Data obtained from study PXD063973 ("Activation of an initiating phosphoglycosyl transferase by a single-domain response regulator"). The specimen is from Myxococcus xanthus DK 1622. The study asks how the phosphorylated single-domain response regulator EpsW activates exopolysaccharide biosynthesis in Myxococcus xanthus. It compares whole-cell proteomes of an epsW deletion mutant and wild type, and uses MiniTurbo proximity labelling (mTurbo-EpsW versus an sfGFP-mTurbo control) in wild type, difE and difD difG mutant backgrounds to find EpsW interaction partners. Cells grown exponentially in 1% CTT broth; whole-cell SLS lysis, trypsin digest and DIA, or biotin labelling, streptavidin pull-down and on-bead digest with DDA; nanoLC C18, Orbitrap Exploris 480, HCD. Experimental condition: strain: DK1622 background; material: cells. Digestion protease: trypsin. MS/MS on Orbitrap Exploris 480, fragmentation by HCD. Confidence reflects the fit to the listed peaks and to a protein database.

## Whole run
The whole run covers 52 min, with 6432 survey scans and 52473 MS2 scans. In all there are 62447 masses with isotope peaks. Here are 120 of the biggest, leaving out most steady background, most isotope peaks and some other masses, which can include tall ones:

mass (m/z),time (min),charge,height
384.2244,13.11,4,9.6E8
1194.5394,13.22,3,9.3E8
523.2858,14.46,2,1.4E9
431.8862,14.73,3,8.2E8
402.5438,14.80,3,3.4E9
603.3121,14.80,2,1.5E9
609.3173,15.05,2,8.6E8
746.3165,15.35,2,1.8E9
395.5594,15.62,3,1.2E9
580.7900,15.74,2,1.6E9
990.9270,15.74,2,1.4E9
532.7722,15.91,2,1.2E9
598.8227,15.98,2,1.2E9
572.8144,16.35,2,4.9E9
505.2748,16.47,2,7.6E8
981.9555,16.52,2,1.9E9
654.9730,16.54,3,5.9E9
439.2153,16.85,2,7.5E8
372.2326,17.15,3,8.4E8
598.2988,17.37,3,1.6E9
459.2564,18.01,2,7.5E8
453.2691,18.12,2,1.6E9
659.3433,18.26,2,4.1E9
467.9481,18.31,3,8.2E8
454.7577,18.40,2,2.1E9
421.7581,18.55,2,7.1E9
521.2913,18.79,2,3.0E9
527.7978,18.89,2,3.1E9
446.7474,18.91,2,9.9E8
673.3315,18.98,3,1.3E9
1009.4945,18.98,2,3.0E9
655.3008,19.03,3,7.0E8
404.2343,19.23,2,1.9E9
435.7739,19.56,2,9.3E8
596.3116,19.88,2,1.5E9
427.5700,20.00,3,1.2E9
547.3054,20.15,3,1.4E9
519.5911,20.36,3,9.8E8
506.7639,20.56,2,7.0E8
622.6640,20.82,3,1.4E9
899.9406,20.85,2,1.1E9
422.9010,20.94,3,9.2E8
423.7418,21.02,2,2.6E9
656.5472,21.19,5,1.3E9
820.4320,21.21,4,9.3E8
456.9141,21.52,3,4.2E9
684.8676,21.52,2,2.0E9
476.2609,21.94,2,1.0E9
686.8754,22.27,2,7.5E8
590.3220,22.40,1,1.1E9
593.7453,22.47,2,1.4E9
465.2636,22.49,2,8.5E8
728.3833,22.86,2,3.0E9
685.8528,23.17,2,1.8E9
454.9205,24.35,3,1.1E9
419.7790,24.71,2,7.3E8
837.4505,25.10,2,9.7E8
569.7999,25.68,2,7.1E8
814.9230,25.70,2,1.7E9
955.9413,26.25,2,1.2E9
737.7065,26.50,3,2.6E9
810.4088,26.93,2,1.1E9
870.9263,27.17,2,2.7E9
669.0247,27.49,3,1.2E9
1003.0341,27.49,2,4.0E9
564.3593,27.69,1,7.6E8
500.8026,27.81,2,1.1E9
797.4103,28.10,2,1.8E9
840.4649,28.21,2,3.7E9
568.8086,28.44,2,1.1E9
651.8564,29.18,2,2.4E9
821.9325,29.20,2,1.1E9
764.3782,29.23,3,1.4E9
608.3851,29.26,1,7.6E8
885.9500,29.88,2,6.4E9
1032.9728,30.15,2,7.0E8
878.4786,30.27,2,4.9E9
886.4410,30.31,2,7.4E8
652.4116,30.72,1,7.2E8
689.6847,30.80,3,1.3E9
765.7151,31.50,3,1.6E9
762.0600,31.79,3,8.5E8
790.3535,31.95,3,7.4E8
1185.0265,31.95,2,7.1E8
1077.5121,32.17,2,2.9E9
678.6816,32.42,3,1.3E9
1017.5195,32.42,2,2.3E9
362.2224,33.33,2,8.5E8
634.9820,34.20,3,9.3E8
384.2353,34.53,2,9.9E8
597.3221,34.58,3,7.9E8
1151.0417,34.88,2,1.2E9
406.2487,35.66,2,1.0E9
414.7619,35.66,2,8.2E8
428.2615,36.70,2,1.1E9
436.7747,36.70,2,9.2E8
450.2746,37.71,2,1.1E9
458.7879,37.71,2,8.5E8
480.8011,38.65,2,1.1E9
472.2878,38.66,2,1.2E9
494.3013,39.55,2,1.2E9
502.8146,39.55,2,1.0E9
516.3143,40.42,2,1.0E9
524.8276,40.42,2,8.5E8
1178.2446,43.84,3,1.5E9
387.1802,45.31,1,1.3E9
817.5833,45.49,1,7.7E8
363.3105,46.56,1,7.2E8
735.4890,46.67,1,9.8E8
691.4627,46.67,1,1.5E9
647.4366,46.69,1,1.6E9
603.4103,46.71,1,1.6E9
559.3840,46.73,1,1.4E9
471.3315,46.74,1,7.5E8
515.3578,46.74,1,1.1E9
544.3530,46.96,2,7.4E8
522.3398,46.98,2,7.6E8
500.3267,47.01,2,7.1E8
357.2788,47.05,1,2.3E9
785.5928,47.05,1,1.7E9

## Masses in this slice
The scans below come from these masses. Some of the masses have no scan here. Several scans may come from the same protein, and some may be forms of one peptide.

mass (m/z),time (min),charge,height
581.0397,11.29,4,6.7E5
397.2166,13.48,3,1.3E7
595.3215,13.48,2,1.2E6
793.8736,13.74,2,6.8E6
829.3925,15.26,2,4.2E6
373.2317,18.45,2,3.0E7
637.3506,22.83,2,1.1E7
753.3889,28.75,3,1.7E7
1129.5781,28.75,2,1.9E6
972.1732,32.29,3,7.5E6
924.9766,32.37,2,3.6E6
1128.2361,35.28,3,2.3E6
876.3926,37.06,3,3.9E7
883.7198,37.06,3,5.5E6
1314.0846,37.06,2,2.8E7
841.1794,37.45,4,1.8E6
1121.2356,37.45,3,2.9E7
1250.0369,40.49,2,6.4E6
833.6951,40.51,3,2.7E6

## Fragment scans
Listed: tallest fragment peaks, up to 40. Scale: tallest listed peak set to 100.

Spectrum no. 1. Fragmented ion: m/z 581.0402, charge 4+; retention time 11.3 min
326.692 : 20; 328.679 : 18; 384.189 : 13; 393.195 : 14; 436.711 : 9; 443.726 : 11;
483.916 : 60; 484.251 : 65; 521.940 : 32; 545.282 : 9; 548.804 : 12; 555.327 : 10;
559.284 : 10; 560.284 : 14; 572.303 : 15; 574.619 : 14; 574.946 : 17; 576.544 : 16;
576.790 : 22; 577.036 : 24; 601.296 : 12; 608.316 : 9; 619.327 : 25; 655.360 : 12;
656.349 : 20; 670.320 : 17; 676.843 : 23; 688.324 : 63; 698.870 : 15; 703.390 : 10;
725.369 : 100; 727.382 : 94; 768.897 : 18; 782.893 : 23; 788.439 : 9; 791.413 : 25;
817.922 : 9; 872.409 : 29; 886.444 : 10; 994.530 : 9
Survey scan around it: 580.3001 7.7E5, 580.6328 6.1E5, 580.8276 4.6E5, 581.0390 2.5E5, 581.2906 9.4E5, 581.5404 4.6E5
Peak assignments:
  994.530 y9
  619.327 y12^2 +AAT
  676.843 y13^2 +D
  725.369 y14^2 +P
  483.916 y14^3
  768.897 y15^2 +S
  545.282 y16^3 +P
  601.296 b5
  688.324 b6 +S
  393.195 b7^2 +P
  872.409 b8 +S
  436.711 b8^2
  670.320 b6-H2O
  384.189 b7-H2O^2
  576.544 precursor-H2O^4
  576.790 precursor-NH3^4
  484.251 y14^3 isotope
  577.036 precursor-NH3^4 isotope
Proposed sequence: TVRDESPSPDAATHEDGKPALK (confidence 0.90)
Protein: Type I restriction enzyme R protein N-terminal domain-containing protein (MXAN_6798, Q1CXF8)

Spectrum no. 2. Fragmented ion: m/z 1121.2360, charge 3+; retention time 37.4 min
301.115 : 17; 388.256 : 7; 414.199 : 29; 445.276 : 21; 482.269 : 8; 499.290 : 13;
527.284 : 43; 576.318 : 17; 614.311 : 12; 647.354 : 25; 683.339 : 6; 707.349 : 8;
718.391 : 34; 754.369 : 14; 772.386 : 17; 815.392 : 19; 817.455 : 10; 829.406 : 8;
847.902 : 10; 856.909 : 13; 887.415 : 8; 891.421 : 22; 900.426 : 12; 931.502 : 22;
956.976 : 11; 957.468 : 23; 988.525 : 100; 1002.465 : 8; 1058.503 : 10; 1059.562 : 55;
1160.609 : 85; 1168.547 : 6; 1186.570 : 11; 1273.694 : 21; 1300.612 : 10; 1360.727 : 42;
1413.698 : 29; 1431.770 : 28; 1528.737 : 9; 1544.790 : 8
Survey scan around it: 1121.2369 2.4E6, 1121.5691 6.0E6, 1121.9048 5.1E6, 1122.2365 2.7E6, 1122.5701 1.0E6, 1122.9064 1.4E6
Peak assignments:
  388.256 y4
  445.276 y5 +G
  576.318 y6 +M
  647.354 y7 +A
  718.391 y8 +A
  817.455 y9 +V
  931.502 y10 +N
  988.525 y11 +G
  1059.562 y12 +A
  1160.609 y13 +T
  1273.694 y14 +L
  1360.727 y15 +S
  1431.770 y16 +A
  301.115 b3 +N(+0.98)GQ
  414.199 b4 +L
  527.284 b5 +I
  614.311 b6 +S
  772.386 b8 +SA
  829.406 b9 +G
  957.468 b10 +Q
  1058.503 b11 +T
  1186.570 b12 +Q
  1300.612 b13 +N
  1413.698 b14 +I
  1528.737 b15 +D
  683.339 b7-H2O
  754.369 b8-H2O
  499.290 a5
Proposed sequence: N(+0.98)GQLISSAGQTQNIDTTSLASLTAGNVAAMGGLAK (confidence 0.98)
Protein: Gliding motility protein MglB (mglB, Q1DB03)

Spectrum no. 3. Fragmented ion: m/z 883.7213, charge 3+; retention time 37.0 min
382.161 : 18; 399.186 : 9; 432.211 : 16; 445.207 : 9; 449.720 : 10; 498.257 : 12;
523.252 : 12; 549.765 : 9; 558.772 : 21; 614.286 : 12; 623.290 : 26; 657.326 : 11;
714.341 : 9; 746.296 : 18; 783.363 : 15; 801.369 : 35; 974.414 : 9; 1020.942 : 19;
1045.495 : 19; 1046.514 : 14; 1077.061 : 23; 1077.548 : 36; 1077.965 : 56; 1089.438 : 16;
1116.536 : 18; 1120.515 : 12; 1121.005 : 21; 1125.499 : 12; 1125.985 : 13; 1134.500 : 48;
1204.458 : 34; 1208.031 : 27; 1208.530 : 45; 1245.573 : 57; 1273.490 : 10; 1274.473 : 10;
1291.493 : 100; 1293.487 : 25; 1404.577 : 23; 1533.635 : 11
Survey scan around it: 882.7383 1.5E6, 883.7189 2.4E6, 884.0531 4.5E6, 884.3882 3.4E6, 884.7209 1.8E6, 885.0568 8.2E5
Peak assignments:
  382.161 y3 +FSE
  746.296 y6 +D(+21.98)NL
  974.414 y8 +DI
  1089.438 y9 +D
  1204.458 y10 +D
  1291.493 y11 +S
  1404.577 y12 +I
  1533.635 y13 +E
  432.211 b4
  657.326 b7 +PGA
  714.341 b8 +G
  801.369 b9 +S
  449.720 b10^2 +P
  1045.495 b11 +F
  523.252 b11^2
  1116.536 b12 +A
  558.772 b12^2
  1245.573 b13 +E
  623.290 b13^2
  1020.942 b20^2
  1077.965 b21^2 +N
  1134.500 b22^2 +L
  1208.031 b23^2 +F
  1273.490 y11-H2O
  1274.473 y11-NH3
  783.363 b9-H2O
  549.765 b12-H2O^2
  614.286 b13-H2O^2
  1125.499 b22-H2O^2
  1125.985 b22-NH3^2
  445.207 int PFAE
  1208.530 b23^2 isotope
Proposed sequence: KTDSPGAGSPFAEISDDDIDNLFSE and a sodium ion in place of a proton (+21.982 Da), position not fixed by the fragments (confidence 0.90)
Protein: Gliding motility protein MglB (mglB, Q1DB03)

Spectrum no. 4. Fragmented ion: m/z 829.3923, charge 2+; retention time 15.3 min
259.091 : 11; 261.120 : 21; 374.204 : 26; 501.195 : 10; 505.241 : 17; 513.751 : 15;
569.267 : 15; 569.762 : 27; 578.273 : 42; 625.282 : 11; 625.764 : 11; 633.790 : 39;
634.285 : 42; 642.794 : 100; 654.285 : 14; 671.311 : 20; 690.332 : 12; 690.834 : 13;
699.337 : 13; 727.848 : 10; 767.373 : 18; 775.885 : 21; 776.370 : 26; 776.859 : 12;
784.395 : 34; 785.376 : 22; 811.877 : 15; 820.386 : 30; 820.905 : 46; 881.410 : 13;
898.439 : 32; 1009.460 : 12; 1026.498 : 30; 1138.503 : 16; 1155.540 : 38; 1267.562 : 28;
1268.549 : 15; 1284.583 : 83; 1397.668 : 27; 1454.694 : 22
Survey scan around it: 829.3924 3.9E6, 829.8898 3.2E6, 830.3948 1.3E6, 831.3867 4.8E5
Peak assignments:
  261.120 y3 +GNA
  374.204 y4 +I
  671.311 b5
  784.395 b6 +L
  898.439 b7 +N
  1026.498 b8 +Q
  513.751 b8^2
  1155.540 b9 +E
  578.273 b9^2
  1284.583 b10 +E
  642.794 b10^2
  1397.668 b11 +I
  699.337 b11^2
  1454.694 b12 +G
  727.848 b12^2
  654.285 b5-NH3
  767.373 b6-NH3
  881.410 b7-NH3
  505.241 b8-NH3^2
  569.267 b9-H2O^2
  569.762 b9-NH3^2
  1267.562 b10-NH3
  633.790 b10-H2O^2
  634.285 b10-NH3^2
  690.332 b11-H2O^2
  820.386 precursor-H2O^2
  259.091 int EE
  501.195 int NQEE
  690.834 b11-H2O^2 isotope
Proposed sequence: QQREELNQEEIGNA (confidence 0.99)
Protein: FliJ family protein (MXAN_2443, Q1D9L0)

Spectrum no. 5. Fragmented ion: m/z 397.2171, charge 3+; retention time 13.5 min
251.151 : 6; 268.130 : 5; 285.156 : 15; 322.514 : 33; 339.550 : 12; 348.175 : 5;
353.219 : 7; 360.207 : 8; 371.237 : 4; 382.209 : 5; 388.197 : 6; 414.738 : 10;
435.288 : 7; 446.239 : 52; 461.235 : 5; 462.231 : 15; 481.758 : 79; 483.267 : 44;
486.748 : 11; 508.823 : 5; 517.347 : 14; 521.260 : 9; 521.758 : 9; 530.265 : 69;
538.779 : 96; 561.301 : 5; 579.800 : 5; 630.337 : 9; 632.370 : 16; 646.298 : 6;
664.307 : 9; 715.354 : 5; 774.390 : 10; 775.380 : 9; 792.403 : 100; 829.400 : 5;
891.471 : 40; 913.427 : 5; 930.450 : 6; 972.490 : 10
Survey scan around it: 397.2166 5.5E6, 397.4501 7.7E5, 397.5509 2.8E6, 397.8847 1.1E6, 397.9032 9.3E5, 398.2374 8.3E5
Peak assignments:
  517.347 y4
  632.370 y5 +D
  792.403 y6 +C(+57.02)
  891.471 y7 +V
  446.239 y7^2
  481.758 y8^2 +A
  538.779 y9^2 +N
  829.400 b7
  774.390 y6-H2O
  775.380 y6-NH3
  530.265 y9-NH3^2
  285.156 int NAV
  371.237 int RLT
Proposed sequence: INAVC(+57.02)DRLTK (confidence 0.99)
Protein: Gliding motility protein MglB (mglB, Q1DB03)

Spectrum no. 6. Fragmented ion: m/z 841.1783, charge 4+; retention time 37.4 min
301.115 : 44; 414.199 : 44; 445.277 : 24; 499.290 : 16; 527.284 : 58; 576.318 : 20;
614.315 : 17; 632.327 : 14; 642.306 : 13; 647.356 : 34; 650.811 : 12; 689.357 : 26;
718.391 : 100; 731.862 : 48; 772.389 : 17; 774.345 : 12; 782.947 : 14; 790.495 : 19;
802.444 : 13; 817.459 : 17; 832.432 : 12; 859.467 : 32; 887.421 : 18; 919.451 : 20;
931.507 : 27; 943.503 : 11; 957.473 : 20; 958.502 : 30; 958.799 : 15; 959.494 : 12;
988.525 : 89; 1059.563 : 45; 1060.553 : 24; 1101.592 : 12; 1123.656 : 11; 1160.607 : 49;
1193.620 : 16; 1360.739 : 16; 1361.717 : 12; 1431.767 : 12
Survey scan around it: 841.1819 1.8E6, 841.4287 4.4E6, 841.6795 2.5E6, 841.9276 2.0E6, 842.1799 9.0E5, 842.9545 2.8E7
Same neutral mass as scan 2, at another charge and at about the same time. Shared peaks include scan 2's y8, y9, y10, y11, y12, y13, y15 and y16.
Peak assignments:
  445.277 y5
  576.318 y6 +M
  647.356 y7 +A
  718.391 y8 +A
  817.459 y9 +V
  931.507 y10 +N
  988.525 y11 +G
  1059.563 y12 +A
  1160.607 y13 +T
  1360.739 y15 +SL
  1431.767 y16 +A
  301.115 b3 +N(+0.98)GQ
  414.199 b4 +L
  527.284 b5 +I
  614.315 b6 +S
  772.389 b8 +SA
  957.473 b10 +GQ
  499.290 a5
Proposed sequence: N(+0.98)GQLISSAGQTQNIDTTSLASLTAGNVAAMGGLAK (confidence 0.95)
Protein: Gliding motility protein MglB (mglB, Q1DB03)

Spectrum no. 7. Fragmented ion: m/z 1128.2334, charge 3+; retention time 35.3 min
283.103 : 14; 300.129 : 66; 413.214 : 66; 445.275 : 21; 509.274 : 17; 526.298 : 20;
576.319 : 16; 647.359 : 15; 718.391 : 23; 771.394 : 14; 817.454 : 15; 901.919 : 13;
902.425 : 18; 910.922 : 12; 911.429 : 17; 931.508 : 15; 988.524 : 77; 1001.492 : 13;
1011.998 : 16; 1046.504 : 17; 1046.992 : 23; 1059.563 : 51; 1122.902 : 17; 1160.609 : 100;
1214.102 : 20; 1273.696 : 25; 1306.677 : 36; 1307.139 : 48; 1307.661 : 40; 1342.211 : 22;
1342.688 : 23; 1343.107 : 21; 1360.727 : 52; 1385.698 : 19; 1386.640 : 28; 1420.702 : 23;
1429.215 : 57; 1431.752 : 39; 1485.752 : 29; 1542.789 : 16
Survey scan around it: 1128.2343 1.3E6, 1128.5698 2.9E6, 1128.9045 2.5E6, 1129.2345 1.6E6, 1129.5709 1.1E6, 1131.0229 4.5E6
Against scan 2, this peptide measures about 20.99 Da heavier. The peaks in common include scan 2's y9, y10, y11, y12, y13, y14, y15 and y16.
Peak assignments:
  445.275 y5
  576.319 y6 +M
  647.359 y7 +A
  718.391 y8 +A
  817.454 y9 +V
  931.508 y10 +N
  988.524 y11 +G
  1059.563 y12 +A
  1160.609 y13 +T
  1273.696 y14 +L
  1360.727 y15 +S
  1431.752 y16 +A
  1214.102 y25^2
  1306.677 y27^2 +GQ
  1385.698 y29^2 +SA
  1429.215 y30^2 +S
  1485.752 y31^2 +I
  300.129 b3 +NGQ
  413.214 b4 +L
  526.298 b5 +I
  771.394 b8 +SSA
  1342.688 y15-H2O
  1420.702 y30-NH3^2
  283.103 b3-NH3
  509.274 b5-NH3
Proposed sequence: NGQLISSAGQTQNIDTTSLASLTAGNVAAMGGLAK with a sodium ion in place of a proton (+21.982 Da); the site is not settled (confidence 0.90)
Protein: Gliding motility protein MglB (mglB, Q1DB03)

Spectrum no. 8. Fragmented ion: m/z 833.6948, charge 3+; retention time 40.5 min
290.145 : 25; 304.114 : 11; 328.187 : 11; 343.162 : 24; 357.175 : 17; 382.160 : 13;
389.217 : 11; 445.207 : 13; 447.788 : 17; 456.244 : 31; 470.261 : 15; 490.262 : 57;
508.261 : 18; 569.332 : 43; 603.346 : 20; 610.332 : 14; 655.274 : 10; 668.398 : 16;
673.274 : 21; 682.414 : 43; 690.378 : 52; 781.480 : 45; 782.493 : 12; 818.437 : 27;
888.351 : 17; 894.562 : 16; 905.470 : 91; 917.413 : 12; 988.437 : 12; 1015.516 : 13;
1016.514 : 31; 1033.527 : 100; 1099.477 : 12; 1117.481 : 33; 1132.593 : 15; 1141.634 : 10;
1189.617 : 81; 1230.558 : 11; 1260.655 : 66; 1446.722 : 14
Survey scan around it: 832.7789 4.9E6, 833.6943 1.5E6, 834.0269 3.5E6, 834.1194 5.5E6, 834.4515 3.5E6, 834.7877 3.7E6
Peak assignments:
  382.160 y3 +FSE
  304.114 b3 +TDS
  673.274 b8
  917.413 b10 +PF
  988.437 b11 +A
  1117.481 b12 +E
  1230.558 b13 +I
  655.274 b8-H2O
  1099.477 b12-H2O
Proposed sequence: TDSPGAGSPFAEISDDDIDNLFSE (confidence 0.90)
Protein: Gliding motility protein MglB (mglB, Q1DB03)
Looks chimeric with: VLDGAILVLC(+57.02)SVAGVQSQSITVDR, 3+, precursor 834.12. Ions: y2 290.145, b3 328.187, b5 456.244, y4 490.262, b6 569.332, y5 603.346, b7 682.414, y6 690.378, b8 781.480, y7 818.437, b9 894.562, y8 905.470, y9 1033.527, y10 1132.593, b11 1141.634, y11 1189.617, y12 1260.655

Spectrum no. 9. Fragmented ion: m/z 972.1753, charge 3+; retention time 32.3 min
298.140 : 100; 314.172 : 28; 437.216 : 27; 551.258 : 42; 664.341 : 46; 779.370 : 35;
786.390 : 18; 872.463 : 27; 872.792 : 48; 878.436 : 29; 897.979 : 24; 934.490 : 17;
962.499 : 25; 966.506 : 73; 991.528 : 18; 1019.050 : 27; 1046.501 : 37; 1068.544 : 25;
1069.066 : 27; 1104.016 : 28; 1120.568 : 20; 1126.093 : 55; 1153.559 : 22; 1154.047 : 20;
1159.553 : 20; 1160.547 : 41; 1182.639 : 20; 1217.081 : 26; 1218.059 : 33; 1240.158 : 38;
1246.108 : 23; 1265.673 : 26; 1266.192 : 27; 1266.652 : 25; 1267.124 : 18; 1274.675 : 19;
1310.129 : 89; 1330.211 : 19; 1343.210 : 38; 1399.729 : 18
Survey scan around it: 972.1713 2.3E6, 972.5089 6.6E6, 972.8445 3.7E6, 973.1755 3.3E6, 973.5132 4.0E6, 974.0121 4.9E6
Peak assignments: no assignments
Proposed sequence: unassigned

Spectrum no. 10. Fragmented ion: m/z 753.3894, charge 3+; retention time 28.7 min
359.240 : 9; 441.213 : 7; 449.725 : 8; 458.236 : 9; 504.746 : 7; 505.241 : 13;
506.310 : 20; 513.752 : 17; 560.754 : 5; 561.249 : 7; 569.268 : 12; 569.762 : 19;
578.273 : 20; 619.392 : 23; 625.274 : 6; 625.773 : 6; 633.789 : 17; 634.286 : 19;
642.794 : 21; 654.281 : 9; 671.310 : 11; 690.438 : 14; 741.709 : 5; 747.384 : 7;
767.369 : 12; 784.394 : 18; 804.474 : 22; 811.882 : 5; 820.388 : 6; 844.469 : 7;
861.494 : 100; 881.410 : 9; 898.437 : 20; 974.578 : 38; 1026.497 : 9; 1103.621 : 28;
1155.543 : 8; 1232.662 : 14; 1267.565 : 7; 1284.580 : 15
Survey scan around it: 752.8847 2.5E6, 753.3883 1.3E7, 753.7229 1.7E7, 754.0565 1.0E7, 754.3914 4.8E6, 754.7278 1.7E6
Relative to scan 4, this peptide measures about 600.38 Da heavier. The peaks in common include scan 4's b6, b7, b8, b8^2, b9, b9^2, b10 and b10^2. Shifted by that mass: scan 4's y3 to 861.494 (y8 here), y4 to 974.578 (y9 here).
Peak assignments:
  359.240 y3 +LAR
  506.310 y4 +F
  619.392 y5 +L
  804.474 y7 +NA
  861.494 y8 +G
  974.578 y9 +I
  1103.621 y10 +E
  1232.662 y11 +E
  671.310 b5
  784.394 b6 +L
  898.437 b7 +N
  449.725 b7^2
  1026.497 b8 +Q
  513.752 b8^2
  1155.543 b9 +E
  578.273 b9^2
  1284.580 b10 +E
  642.794 b10^2
  820.388 b14^2
  844.469 y8-NH3
  654.281 b5-NH3
  767.369 b6-NH3
  881.410 b7-NH3
  441.213 b7-NH3^2
  504.746 b8-H2O^2
  505.241 b8-NH3^2
  569.268 b9-H2O^2
  569.762 b9-NH3^2
  1267.565 b10-NH3
  633.789 b10-H2O^2
  634.286 b10-NH3^2
  811.882 b14-NH3^2
  747.384 precursor-H2O^3
Proposed sequence: QQREELNQEEIGNALFLAR (confidence 0.99)
Protein: FliJ family protein (MXAN_2443, Q1D9L0)

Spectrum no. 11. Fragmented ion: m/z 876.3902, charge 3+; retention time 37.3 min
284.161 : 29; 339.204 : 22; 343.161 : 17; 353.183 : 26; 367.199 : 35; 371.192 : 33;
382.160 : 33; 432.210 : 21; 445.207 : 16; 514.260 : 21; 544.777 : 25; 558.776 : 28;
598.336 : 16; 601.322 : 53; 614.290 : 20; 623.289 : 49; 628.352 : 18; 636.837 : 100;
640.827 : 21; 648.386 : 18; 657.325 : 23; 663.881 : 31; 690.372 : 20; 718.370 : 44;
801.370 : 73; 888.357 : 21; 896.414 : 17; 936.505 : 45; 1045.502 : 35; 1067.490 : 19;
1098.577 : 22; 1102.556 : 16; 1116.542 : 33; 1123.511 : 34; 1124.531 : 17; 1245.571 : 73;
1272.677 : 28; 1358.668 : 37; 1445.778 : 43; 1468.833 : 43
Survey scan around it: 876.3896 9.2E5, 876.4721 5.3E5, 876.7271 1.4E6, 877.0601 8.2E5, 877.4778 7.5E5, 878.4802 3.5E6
Against scan 3, this peptide measures about 21.99 Da lighter. Recurring here: scan 3's b7, b9, b11, b12, b12^2, b13, b13^2 and y3. Moved by the same mass, divided by the ion's charge: that scan's b22^2 to 1123.511.
Peak assignments:
  382.160 y3 +FSE
  432.210 b4
  657.325 b7 +PGA
  801.370 b9 +GS
  1045.502 b11 +PF
  1116.542 b12 +A
  558.776 b12^2
  1245.571 b13 +E
  623.289 b13^2
  1358.668 b14 +I
  1123.511 b22^2
  614.290 b13-H2O^2
  343.161 int IDN
  445.207 int PFAE
Proposed sequence: KTDSPGAGSPFAEISDDDIDNLFSE (confidence 0.90)
Protein: Gliding motility protein MglB (mglB, Q1DB03)

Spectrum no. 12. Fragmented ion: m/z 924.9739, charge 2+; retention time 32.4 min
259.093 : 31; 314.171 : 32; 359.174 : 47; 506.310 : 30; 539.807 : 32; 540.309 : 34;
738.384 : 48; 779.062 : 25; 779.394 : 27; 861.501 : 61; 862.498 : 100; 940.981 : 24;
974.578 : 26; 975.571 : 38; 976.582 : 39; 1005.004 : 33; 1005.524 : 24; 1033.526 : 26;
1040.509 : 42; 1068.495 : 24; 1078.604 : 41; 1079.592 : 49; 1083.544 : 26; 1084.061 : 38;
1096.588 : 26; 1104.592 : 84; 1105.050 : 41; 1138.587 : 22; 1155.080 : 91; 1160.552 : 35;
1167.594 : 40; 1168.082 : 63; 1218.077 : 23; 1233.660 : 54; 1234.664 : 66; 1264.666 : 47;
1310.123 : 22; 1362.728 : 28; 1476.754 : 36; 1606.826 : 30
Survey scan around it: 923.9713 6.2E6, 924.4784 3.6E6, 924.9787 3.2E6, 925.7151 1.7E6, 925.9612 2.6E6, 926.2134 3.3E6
Peak assignments:
  506.310 y4
  861.501 y8
  974.578 y9 +I
  259.093 b2 +EE
  862.498 y8 isotope
Proposed sequence: EELNQEEIGNALFLAR with an M+3 precursor (confidence 0.65); EELNQEEIGN(+0.98)ALFLAR with an M+2 precursor (confidence 0.10)
Protein: FliJ family protein (MXAN_2443, Q1D9L0), if the peptide is right

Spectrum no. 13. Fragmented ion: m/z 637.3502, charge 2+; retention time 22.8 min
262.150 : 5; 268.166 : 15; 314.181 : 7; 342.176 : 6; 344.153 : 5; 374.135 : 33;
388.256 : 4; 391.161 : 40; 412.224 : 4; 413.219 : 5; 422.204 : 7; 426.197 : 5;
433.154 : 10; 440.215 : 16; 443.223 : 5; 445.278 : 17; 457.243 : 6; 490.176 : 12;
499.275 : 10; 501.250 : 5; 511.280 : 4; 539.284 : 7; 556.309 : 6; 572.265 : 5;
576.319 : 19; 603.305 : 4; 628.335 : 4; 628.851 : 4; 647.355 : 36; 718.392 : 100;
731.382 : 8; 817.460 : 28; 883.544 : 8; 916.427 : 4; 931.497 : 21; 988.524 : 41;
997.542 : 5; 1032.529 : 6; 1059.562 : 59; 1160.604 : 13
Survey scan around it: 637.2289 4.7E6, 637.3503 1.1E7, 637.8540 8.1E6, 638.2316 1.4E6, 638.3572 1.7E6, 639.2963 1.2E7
Relative to scan 6, this peptide measures about 2088.00 Da lighter. Recurring here: that scan's y6, y7, y8, y9, y10, y11, y12 and y13.
Peak assignments:
  388.256 y4
  445.278 y5 +G
  576.319 y6 +M
  647.355 y7 +A
  718.392 y8 +A
  817.460 y9 +V
  931.497 y10 +N
  988.524 y11 +G
  1059.562 y12 +A
  1160.604 y13 +T
  457.243 b5
  556.309 b6 +V
  268.166 b3-H2O
  440.215 b5-NH3
  539.284 b6-NH3
  342.176 int AGNV
Proposed sequence: LTAGNVAAMGGLAK (confidence 0.99)
Protein: Gliding motility protein MglB (mglB, Q1DB03)

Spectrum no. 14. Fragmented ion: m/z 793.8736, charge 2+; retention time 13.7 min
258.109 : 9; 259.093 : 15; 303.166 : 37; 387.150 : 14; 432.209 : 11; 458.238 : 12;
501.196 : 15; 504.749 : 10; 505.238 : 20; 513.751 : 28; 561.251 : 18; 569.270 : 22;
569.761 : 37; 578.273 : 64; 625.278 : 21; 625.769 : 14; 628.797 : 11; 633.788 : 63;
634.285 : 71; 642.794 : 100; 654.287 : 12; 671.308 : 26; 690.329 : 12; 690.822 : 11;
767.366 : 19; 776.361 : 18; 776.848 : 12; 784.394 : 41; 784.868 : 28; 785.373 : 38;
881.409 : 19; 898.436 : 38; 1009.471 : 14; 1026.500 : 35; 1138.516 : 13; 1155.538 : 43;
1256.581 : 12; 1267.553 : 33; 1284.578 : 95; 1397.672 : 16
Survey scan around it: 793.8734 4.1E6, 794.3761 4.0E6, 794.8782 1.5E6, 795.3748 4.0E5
Relative to scan 4, this peptide measures about 71.04 Da lighter. Recurring here: scan 4's b7, b8, b8^2, b9, b9^2, b10, b10^2 and b11. Moved by the same mass: scan 4's y4 to 303.166 (y3 here).
Peak assignments:
  303.166 y3 +IGN
  432.209 y4 +E
  561.251 y5 +E
  671.308 b5
  784.394 b6 +L
  898.436 b7 +N
  1026.500 b8 +Q
  513.751 b8^2
  1155.538 b9 +E
  578.273 b9^2
  1284.578 b10 +E
  642.794 b10^2
  1397.672 b11 +I
  654.287 b5-NH3
  767.366 b6-NH3
  881.409 b7-NH3
  1009.471 b8-NH3
  504.749 b8-H2O^2
  505.238 b8-NH3^2
  1138.516 b9-NH3
  569.270 b9-H2O^2
  569.761 b9-NH3^2
  1267.553 b10-NH3
  633.788 b10-H2O^2
  634.285 b10-NH3^2
  690.329 b11-H2O^2
  690.822 b11-NH3^2
  1256.581 a10
  784.868 precursor-H2O^2
  258.109 int QE
  259.093 int EE
  387.150 int QEE
  501.196 int NQEE
  785.373 precursor-H2O^2 isotope
Proposed sequence: QQREELNQEEIGN (confidence 0.99)
Protein: FliJ family protein (MXAN_2443, Q1D9L0)

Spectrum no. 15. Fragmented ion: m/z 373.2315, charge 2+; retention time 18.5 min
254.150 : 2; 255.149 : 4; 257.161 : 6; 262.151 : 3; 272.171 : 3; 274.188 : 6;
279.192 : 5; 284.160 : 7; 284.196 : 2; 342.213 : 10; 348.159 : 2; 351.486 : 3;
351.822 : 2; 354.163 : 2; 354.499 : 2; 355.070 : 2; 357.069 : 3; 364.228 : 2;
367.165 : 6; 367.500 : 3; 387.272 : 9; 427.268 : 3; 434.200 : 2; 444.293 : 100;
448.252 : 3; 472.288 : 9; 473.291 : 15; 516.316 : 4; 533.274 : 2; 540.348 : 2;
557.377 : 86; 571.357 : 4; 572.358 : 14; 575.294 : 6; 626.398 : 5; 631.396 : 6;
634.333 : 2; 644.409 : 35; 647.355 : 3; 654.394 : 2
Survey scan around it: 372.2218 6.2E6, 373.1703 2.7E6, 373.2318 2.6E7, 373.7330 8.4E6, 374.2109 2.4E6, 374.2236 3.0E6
Peak assignments:
  274.188 y2 +VR
  387.272 y3 +L
  444.293 y4 +G
  557.377 y5 +L
  279.192 y5^2
  644.409 y6 +S
  257.161 y2-NH3
  427.268 y4-NH3
  540.348 y5-NH3
  626.398 y6-H2O
  284.160 b3-H2O
  364.228 precursor-H2O^2
  284.196 int LGL
Proposed sequence: TSLGLVR (confidence 0.99)
Protein: Gliding motility protein MglB (mglB, Q1DB03)

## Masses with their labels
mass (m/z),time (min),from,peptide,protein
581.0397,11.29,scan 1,TVRDESPSPDAATHEDGKPALK,Type I restriction enzyme R protein N-terminal domain-containing protein (Q1CXF8)
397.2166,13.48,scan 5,INAVC(+57.02)DRLTK,mglB
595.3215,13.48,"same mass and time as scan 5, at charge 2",INAVC(+57.02)DRLTK,mglB
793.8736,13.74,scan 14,QQREELNQEEIGN,FliJ family protein (Q1D9L0)
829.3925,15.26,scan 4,QQREELNQEEIGNA,FliJ family protein (Q1D9L0)
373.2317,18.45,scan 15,TSLGLVR,mglB
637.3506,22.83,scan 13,LTAGNVAAMGGLAK,mglB
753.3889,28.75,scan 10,QQREELNQEEIGNALFLAR,FliJ family protein (Q1D9L0)
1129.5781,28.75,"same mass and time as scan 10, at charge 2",QQREELNQEEIGNALFLAR,FliJ family protein (Q1D9L0)
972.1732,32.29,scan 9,unknown,-
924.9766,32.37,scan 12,EELNQEEIGNALFLAR with an M+3 precursor (uncertain),"FliJ family protein (Q1D9L0), if the peptide is right"
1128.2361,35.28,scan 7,"NGQLISSAGQTQNIDTTSLASLTAGNVAAMGGLAK, carrying a sodium ion in place of a proton (+21.982 Da) at an undetermined site",mglB
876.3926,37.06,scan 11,KTDSPGAGSPFAEISDDDIDNLFSE,mglB
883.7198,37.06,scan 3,"KTDSPGAGSPFAEISDDDIDNLFSE plus a sodium ion in place of a proton (+21.982 Da), site not determined",mglB
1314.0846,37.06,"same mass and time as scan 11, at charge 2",KTDSPGAGSPFAEISDDDIDNLFSE,mglB
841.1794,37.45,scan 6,N(+0.98)GQLISSAGQTQNIDTTSLASLTAGNVAAMGGLAK,mglB
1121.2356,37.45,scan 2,N(+0.98)GQLISSAGQTQNIDTTSLASLTAGNVAAMGGLAK,mglB
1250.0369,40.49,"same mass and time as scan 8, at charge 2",TDSPGAGSPFAEISDDDIDNLFSE,mglB
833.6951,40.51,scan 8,TDSPGAGSPFAEISDDDIDNLFSE,mglB

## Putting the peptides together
- Scans 2, 3, 5, 6, 7, 8, 11, 13 and 15: 6 peptides of Gliding motility protein MglB (mglB, Q1DB03). These scans cover residues 15-24, 37-71, 109-115 and 135-159 of its 159 residues.
- Scans 4, 10 and 14: 3 peptides of FliJ family protein (MXAN_2443, Q1D9L0). These scans cover residues 141-159 of its 162 residues. Scan 12 may belong here too.